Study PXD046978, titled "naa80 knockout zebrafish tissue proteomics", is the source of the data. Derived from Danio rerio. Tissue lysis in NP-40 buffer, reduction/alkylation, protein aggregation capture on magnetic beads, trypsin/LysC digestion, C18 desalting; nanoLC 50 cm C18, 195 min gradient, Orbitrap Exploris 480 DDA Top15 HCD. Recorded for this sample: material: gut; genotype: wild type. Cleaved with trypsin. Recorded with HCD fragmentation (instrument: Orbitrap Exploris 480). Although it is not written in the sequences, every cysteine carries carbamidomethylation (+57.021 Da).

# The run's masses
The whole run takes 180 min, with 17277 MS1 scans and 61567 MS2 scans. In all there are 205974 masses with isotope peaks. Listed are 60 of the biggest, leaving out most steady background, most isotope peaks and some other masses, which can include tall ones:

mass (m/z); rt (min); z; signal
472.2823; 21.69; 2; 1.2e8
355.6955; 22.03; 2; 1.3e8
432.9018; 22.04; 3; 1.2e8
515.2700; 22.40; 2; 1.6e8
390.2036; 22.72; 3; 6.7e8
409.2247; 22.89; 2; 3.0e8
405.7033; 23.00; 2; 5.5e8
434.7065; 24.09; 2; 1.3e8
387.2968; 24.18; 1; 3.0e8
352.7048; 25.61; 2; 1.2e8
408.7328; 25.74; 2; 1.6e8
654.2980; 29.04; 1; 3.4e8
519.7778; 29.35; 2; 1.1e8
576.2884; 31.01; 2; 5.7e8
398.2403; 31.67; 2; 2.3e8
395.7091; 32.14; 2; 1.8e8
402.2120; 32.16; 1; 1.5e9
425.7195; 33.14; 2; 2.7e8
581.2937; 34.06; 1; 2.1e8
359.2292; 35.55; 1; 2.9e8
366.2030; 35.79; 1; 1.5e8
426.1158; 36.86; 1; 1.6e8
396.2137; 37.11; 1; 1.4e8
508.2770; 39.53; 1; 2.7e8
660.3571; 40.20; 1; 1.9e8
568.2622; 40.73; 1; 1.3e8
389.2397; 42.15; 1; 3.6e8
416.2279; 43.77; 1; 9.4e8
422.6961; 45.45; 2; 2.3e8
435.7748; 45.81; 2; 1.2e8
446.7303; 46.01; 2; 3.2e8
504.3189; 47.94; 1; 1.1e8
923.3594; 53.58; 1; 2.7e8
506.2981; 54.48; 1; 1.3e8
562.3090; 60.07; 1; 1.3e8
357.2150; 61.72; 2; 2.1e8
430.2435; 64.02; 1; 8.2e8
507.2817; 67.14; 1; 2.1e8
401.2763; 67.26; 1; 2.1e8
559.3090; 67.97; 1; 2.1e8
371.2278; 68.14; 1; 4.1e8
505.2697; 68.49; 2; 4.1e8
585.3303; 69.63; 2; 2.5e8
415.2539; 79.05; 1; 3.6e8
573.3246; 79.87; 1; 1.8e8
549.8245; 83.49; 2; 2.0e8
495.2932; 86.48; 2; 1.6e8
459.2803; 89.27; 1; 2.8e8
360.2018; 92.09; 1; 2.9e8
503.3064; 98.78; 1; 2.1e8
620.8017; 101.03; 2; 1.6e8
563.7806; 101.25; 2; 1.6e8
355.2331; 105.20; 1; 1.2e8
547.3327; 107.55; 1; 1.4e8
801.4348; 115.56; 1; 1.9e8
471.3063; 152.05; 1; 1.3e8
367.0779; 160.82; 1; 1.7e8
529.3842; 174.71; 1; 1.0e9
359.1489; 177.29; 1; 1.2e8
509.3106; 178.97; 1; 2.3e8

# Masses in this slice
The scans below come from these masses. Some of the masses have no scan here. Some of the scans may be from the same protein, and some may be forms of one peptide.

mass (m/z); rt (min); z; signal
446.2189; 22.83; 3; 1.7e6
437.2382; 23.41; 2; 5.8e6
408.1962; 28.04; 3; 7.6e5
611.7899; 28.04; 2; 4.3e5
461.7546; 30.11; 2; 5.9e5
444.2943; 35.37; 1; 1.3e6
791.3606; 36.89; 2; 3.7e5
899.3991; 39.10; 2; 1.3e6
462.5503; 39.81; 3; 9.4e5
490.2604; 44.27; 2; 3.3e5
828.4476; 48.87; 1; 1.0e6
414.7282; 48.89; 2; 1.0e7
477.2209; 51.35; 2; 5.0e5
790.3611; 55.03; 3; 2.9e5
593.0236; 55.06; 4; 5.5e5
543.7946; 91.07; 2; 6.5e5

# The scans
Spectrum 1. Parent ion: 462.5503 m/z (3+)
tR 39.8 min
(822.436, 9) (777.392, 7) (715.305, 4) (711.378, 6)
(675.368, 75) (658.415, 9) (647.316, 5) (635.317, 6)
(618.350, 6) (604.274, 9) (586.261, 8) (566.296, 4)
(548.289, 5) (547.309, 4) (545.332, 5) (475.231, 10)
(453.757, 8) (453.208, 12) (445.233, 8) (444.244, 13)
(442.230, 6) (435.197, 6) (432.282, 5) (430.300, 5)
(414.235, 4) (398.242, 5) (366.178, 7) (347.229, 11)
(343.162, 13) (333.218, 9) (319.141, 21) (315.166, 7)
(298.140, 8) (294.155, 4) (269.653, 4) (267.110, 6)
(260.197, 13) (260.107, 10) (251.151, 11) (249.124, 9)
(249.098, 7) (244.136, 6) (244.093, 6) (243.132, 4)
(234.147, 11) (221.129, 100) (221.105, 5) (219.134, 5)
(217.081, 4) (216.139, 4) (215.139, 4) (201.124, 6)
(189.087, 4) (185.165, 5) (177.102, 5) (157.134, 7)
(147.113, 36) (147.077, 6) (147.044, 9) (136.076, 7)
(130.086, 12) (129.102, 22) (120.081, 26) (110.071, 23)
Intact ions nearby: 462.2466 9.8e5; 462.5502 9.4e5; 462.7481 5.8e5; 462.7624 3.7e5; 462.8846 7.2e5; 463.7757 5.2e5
Proposed sequence: LHDSISEEGVHY (firm, 99%)
Fragment matches: 110.071 immonium H, 136.076 immonium Y, 251.151 b2, 319.141 y2, 366.178 b3, 435.197 b4-H2O, 453.208 b4, 475.231 y4, 548.289 b5-H2O, 566.296 b5, 586.261 y5-H2O, 604.274 y5, 635.317 b6-H2O, 715.305 y6-H2O

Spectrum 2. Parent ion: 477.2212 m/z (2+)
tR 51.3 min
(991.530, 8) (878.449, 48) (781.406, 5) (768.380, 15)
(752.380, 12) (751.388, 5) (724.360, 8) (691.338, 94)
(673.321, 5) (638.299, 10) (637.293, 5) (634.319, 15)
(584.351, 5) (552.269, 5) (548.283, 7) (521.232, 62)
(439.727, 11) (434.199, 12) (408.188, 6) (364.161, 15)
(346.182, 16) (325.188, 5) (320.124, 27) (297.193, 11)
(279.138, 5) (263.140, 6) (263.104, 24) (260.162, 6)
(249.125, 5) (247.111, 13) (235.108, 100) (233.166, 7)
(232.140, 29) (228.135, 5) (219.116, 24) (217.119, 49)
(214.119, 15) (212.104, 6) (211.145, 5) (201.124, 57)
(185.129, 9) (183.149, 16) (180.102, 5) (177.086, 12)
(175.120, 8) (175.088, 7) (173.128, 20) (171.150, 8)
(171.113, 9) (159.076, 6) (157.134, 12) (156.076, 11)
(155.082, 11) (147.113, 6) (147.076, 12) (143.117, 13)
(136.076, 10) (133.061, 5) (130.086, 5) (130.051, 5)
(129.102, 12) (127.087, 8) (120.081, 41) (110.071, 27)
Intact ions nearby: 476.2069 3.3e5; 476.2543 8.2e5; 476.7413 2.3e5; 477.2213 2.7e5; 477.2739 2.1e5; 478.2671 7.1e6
Proposed sequence: DFGLSSDGR (firm, 99%)
Fragment matches: 120.081 immonium F, 175.120 y1, 232.140 y2, 235.108 a2, 263.104 b2, 320.124 b3, 434.199 y4, 521.232 y5, 634.319 y6, 673.321 y7-H2O, 691.338 y7

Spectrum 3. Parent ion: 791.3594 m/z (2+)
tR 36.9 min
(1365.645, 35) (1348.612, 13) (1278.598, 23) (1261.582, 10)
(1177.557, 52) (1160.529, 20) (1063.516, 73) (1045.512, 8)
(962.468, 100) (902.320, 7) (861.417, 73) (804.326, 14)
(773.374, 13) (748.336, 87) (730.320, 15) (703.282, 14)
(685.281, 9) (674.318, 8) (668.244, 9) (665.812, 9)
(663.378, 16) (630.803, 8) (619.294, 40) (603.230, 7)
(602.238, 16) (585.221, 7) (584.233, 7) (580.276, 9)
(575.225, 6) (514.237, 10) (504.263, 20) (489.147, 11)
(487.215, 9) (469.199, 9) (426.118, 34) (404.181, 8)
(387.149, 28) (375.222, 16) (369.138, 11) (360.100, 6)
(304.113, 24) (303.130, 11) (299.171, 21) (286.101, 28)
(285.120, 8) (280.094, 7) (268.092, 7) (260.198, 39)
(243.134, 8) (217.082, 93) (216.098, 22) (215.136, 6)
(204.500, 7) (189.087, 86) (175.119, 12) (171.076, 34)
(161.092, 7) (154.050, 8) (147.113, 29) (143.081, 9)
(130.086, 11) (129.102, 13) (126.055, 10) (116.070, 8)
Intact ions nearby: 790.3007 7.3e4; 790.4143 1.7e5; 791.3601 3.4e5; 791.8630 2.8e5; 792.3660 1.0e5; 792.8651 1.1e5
Proposed sequence: SESTNTTIEDEDIK (firm, 99%)
Fragment matches: 129.102 y1-H2O, 130.086 y1-NH3, 147.113 y1, 189.087 a2, 216.098 internal TN, 217.082 b2, 243.134 internal IE, 260.198 y2, 285.120 internal STN-H2O, 286.101 b3-H2O, 303.130 internal STN, 304.113 b3, 375.222 y3, 387.149 b4-H2O, 404.181 internal STNT, 489.147 internal EDED, 504.263 y4, 580.276 y10-H2O++, 602.238 b6-H2O, 603.230 b6-NH3, 619.294 y5, 630.803 y11-H2O++, 674.318 y12-H2O++, 703.282 b7-H2O, 730.320 y6-H2O, 748.336 y6, 861.417 y7, 962.468 y8, 1045.512 y9-H2O, 1063.516 y9, 1160.529 y10-NH3, 1177.557 y10, 1261.582 y11-NH3, 1278.598 y11, 1348.612 y12-NH3, 1365.645 y12

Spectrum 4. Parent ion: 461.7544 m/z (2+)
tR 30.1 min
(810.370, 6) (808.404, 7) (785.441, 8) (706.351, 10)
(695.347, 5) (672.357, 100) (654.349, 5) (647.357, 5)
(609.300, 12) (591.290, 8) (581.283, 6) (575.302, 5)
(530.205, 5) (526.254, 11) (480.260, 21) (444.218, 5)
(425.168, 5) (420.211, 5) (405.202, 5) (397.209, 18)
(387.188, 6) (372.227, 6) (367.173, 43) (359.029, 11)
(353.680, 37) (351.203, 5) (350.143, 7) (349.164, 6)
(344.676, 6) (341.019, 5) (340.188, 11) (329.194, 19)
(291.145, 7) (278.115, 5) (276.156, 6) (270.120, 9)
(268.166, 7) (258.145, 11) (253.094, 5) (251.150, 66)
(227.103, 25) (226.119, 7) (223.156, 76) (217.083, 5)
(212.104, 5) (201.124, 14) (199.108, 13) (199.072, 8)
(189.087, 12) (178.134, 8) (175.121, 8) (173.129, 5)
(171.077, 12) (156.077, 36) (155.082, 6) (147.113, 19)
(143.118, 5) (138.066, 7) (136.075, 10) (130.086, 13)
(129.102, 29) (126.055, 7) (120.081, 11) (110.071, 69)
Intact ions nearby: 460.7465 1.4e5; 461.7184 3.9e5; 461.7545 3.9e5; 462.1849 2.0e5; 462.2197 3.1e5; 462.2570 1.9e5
Proposed sequence: HLPGLEEK (firm, 99%)
Fragment matches: 110.071 immonium H, 129.102 y1-H2O, 130.086 y1-NH3, 147.113 y1, 155.082 internal PG, 223.156 a2, 251.150 b2, 258.145 y2-H2O, 268.166 internal LPG, 276.156 y2, 387.188 y3-H2O, 397.209 internal PGLE, 405.202 y3, 526.254 internal PGLEE, 575.302 y5, 647.357 b6, 654.349 y6-H2O, 672.357 y6, 785.441 y7

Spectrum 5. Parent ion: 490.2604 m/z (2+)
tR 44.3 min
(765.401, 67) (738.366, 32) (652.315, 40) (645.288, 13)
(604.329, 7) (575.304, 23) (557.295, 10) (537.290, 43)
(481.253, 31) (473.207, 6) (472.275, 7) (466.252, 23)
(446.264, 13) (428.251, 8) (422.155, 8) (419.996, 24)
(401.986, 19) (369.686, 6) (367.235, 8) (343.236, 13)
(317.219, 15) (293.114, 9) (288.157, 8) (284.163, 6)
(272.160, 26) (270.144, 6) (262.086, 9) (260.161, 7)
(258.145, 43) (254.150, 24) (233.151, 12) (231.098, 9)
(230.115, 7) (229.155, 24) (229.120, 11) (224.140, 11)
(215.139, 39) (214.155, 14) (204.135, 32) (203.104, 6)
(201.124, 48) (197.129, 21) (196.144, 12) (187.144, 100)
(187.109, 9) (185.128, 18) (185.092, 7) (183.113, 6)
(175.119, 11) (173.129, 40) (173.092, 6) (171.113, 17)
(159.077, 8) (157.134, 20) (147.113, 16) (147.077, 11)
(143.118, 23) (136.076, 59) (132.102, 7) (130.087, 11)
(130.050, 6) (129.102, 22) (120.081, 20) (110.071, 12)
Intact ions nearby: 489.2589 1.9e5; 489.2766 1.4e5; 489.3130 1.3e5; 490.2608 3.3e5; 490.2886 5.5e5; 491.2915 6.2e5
Proposed sequence: QLYEELGK (firm, 99%)
Fragment matches: 129.102 y1-H2O, 130.087 y1-NH3, 136.076 immonium Y, 147.113 y1, 187.109 y2-NH3, 204.135 y2, 214.155 a2, 224.140 b2-H2O, 288.157 y5++, 317.219 y3, 369.686 y6++, 422.155 internal YEE, 428.251 y4-H2O, 446.264 y4, 481.253 precursor-H2O++, 557.295 y5-H2O, 575.304 y5, 645.288 b5-H2O, 738.366 y6

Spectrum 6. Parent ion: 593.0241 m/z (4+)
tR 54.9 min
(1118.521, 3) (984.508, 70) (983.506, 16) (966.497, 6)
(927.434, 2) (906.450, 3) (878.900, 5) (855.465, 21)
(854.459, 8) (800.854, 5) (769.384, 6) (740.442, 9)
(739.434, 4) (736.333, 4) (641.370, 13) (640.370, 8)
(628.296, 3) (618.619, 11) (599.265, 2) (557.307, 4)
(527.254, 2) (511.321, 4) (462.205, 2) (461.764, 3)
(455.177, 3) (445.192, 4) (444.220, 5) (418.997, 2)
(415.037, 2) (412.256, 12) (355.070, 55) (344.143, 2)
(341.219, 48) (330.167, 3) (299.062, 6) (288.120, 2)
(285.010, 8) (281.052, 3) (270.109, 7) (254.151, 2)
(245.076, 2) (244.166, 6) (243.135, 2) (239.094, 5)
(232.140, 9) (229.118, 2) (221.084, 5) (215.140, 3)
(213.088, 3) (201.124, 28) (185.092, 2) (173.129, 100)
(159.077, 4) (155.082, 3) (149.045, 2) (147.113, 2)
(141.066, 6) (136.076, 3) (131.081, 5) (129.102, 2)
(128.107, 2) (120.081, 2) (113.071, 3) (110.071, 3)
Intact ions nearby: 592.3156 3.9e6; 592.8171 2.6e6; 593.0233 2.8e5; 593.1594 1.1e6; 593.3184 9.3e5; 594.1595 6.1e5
Proposed sequence: GTELDPGVETDHPDHPDIPDGR (good, 90%)
Fragment matches: 110.071 immonium H, 131.081 a2, 141.066 b2-H2O, 159.077 b2, 232.140 y2, 270.109 b3-H2O, 288.120 b3, 444.220 y4, 557.307 y5, 618.619 y17+++, 628.296 y11++, 736.333 y13++, 769.384 b8, 800.854 b15++, 878.900 y16++, 906.450 y8, 927.434 y17++, 1118.521 y10

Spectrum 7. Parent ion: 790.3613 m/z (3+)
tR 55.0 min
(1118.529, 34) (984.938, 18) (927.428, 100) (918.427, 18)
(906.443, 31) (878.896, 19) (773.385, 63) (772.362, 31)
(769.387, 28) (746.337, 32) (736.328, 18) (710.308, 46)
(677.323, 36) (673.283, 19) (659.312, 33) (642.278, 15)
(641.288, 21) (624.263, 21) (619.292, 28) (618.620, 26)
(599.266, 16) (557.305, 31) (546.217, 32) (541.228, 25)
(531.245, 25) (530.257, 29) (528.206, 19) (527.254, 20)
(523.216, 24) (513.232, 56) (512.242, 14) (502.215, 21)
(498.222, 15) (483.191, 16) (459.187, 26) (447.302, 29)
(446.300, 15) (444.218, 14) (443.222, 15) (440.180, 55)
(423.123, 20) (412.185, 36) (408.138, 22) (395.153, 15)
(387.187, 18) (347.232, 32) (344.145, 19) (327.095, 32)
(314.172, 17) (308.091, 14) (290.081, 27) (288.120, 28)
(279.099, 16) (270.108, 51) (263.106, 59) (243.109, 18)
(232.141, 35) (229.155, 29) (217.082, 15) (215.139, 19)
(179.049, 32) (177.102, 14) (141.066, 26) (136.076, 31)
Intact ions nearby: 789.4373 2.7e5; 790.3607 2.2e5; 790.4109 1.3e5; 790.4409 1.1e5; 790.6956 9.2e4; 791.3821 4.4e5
Same neutral mass as scan 6, in a different charge state and at about the same time. Recurring here: scan 6's y2, y4, y5, y8, y10, y13++, y16++ and y17++.
Proposed sequence: GTELDPGVETDHPDHPDIPDGR (firm, 99%)
Fragment matches: 141.066 b2-H2O, 232.141 y2, 270.108 b3-H2O, 288.120 b3, 387.187 internal GVET, 444.218 y4, 498.222 b5-H2O, 557.305 y5, 599.266 internal PGVETD, 619.292 y11-H2O++, 736.328 y13++, 769.387 b8, 878.896 y16++, 906.443 y8, 918.427 y17-H2O++, 927.428 y17++, 984.938 y18++, 1118.529 y10

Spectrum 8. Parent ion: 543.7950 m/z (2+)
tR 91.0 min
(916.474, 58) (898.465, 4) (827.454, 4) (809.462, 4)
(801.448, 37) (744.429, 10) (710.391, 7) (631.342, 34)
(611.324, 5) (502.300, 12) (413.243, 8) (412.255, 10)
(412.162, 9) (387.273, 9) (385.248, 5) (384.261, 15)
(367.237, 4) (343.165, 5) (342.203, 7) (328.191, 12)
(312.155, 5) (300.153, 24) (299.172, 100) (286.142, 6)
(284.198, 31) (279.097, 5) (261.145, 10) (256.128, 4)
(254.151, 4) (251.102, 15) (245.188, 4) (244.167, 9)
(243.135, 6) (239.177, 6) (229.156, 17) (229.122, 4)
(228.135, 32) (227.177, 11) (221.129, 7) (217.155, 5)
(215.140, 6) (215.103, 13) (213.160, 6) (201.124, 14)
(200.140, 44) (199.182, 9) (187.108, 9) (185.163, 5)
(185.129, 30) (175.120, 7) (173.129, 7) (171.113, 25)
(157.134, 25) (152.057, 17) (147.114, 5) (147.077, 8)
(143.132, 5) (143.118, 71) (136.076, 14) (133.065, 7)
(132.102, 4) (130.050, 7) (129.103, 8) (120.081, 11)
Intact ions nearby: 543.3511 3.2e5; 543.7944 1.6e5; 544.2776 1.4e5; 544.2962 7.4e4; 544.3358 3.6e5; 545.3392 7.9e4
Proposed sequence: GIDGIEDVIR (firm, 99%)
Fragment matches: 143.118 a2, 171.113 b2, 175.120 y1, 286.142 b3, 328.191 internal DVI, 343.165 b4, 387.273 y3, 502.300 y4, 631.342 y5, 744.429 y6, 801.448 y7, 898.465 y8-H2O, 916.474 y8

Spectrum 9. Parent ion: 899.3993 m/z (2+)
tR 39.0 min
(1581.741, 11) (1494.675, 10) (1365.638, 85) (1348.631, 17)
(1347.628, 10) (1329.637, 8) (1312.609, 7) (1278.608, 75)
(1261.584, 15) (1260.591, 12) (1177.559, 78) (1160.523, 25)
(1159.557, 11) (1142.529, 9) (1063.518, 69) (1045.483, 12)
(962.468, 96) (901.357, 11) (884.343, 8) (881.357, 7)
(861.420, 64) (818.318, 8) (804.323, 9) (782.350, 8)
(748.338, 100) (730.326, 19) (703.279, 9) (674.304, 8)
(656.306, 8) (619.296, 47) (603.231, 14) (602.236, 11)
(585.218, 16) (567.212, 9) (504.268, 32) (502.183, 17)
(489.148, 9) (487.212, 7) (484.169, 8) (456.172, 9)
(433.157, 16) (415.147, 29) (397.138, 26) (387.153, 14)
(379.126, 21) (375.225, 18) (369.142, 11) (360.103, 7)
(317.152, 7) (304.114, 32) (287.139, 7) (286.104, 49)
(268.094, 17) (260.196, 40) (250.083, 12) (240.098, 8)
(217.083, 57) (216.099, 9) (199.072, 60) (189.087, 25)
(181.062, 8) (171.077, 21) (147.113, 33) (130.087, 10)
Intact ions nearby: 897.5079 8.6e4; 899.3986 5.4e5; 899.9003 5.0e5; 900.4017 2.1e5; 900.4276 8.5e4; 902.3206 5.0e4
Relative to scan 3, the neutral mass is about 216.08 Da heavier. The peaks in common include that scan's y5, y6, y7, y8, y9, y10, y11 and y12. Moved by the same mass: scan 3's b2 to 433.157 (b4 here).
Proposed sequence: ESSESTNTTIEDEDIK (firm, 99%)
Fragment matches: 130.087 y1-NH3, 147.113 y1, 189.087 a2, 199.072 b2-H2O, 216.099 internal TN, 217.083 b2, 260.196 y2, 286.104 b3-H2O, 304.114 b3, 360.103 internal DED, 375.225 y3, 415.147 b4-H2O, 433.157 b4, 489.148 internal EDED, 502.183 b5-H2O, 504.268 y4, 603.231 b6-H2O, 619.296 y5, 730.326 y6-H2O, 748.338 y6, 782.350 y14-H2O++, 818.318 b8-H2O, 861.420 y7, 962.468 y8, 1063.518 y9, 1159.557 y10-H2O, 1160.523 y10-NH3, 1177.559 y10, 1260.591 y11-H2O, 1261.584 y11-NH3, 1278.608 y11, 1347.628 y12-H2O, 1365.638 y12, 1494.675 y13

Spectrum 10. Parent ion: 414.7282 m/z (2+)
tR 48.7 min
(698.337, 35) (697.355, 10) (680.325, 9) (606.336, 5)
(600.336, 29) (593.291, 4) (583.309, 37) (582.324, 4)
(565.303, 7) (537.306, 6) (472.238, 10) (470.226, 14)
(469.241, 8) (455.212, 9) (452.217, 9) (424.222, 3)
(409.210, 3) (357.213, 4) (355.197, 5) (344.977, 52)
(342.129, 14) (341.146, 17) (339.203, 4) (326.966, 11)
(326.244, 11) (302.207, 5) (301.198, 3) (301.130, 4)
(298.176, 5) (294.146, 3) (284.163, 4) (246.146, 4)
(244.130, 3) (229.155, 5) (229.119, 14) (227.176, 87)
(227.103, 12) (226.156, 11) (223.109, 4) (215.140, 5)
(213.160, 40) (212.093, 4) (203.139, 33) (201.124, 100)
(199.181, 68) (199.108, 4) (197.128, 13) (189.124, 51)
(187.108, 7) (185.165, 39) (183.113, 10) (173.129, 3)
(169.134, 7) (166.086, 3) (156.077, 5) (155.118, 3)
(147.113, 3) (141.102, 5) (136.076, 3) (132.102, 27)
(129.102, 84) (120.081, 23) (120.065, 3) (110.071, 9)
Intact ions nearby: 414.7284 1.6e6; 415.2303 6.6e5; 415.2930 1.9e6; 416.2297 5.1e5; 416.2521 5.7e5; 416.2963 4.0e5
Proposed sequence: DLKPENL (good, 85%); else other (speculative, 15%)
Fragment matches: 132.102 y1, 201.124 a2, 229.119 b2, 246.146 y2, 339.203 b3-H2O, 341.146 internal PEN, 355.197 internal KPE, 357.213 b3, 455.212 y4-NH3, 469.241 internal KPEN, 472.238 y4, 565.303 b5-H2O, 582.324 y5-H2O, 583.309 b5, 600.336 y5, 680.325 b6-NH3, 697.355 b6

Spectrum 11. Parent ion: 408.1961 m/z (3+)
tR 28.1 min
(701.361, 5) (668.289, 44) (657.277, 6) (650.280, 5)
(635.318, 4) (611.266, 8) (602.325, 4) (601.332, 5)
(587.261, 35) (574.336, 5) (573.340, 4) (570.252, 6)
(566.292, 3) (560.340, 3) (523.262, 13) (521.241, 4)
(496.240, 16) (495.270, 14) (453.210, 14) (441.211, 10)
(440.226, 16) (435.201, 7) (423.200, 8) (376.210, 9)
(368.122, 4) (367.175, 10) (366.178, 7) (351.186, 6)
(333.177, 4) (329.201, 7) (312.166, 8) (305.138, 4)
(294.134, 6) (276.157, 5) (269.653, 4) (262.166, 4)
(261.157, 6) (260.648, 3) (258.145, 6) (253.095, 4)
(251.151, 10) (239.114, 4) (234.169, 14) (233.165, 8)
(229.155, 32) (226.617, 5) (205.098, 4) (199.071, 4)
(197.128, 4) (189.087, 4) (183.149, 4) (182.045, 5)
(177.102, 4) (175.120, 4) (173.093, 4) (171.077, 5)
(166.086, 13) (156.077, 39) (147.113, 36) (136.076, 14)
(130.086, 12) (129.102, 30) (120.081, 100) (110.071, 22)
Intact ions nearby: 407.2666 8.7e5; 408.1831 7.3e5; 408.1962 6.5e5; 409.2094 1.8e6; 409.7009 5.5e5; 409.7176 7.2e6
Against scan 1, the neutral mass is about 163.06 Da lighter. Recurring here: scan 1's b2, b3, b4 and b5. Shifted by that mass: scan 1's y2 to 156.077 (y1 here), y4 to 312.166 (y3 here), y5 to 441.211 (y4 here).
Proposed sequence: LHDSISEEGVH (firm, 99%)
Fragment matches: 110.071 immonium H, 156.077 y1, 251.151 b2, 312.166 y3, 366.178 b3, 423.200 y4-H2O, 435.201 b4-H2O, 441.211 y4, 453.210 b4, 566.292 b5, 570.252 y5, 635.318 b6-H2O, 657.277 y6

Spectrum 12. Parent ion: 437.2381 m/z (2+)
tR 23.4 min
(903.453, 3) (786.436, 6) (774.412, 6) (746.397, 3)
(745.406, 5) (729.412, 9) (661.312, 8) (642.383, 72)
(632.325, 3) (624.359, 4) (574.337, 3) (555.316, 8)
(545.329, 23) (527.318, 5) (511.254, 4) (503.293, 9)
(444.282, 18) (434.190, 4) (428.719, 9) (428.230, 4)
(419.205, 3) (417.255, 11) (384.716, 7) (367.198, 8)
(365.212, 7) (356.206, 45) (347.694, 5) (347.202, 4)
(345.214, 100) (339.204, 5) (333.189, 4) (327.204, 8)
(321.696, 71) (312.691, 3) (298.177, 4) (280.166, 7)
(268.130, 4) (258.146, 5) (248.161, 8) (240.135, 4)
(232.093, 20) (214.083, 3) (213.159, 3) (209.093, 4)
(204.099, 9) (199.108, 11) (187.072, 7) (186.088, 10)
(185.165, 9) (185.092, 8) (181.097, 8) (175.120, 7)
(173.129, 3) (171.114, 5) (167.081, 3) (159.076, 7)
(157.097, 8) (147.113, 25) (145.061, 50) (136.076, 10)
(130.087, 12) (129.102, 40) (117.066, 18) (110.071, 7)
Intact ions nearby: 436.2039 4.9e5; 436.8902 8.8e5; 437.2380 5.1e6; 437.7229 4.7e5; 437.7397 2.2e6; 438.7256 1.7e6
Proposed sequence: SGSPTVPTK (firm, 99%)
Fragment matches: 117.066 a2, 129.102 y1-H2O, 130.087 y1-NH3, 145.061 b2, 147.113 y1, 157.097 internal SP-CO, 167.081 internal SP-H2O, 171.114 internal PT-CO, 181.097 internal PT-H2O, 185.092 internal SP, 199.108 internal PT, 204.099 a3, 214.083 b3-H2O, 232.093 b3, 248.161 y2, 280.166 internal PTV-H2O, 298.177 internal PTV, 312.691 y6-H2O++, 321.696 y6++, 327.204 y3-H2O, 345.214 y3, 356.206 y7-H2O++, 365.212 y7++, 384.716 y8-H2O++, 428.230 precursor-H2O++, 444.282 y4, 511.254 b6-H2O, 527.318 y5-H2O, 545.329 y5, 642.383 y6, 729.412 y7, 786.436 y8

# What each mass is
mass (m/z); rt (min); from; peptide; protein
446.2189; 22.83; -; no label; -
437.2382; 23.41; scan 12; SGSPTVPTK; camk2d1
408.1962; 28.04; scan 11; LHDSISEEGVH; camk2d1
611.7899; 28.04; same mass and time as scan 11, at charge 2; LHDSISEEGVH; camk2d1
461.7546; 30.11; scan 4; HLPGLEEK; apoba
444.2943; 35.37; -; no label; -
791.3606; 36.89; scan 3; SESTNTTIEDEDIK; camk2d1
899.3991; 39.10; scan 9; ESSESTNTTIEDEDIK; camk2d1
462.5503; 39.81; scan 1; LHDSISEEGVHY; camk2d1
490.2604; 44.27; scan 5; QLYEELGK; camk2d1
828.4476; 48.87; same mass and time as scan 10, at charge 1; DLKPENL; camk2d1 (or a close relative)
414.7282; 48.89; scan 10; DLKPENL; camk2d1 (or a close relative)
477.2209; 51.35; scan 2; DFGLSSDGR; apoba
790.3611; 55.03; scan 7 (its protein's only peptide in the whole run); GTELDPGVETDHPDHPDIPDGR; casp3a (rests on one peptide)
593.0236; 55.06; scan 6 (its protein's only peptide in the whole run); GTELDPGVETDHPDHPDIPDGR; casp3a (rests on one peptide)
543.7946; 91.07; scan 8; GIDGIEDVIR; apoba

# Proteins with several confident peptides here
- Scans 1, 3, 5, 9, 10, 11 and 12: 7 peptides of Calcium/calmodulin-dependent protein kinase type II delta 1 chain (camk2d1, Q6DEH3). These scans cover residues 14-21, 75-86, 135-141, 342-357 and 483-491 of its 491 residues. 1 of the peptides could also come from a close relative.
- Scans 2, 4 and 8: 3 peptides of Apolipoprotein B-100 (apoba, A0A8N7T7N7). These scans cover residues 1772-1780, 2175-2184 and 4172-4179 of its 4416 residues.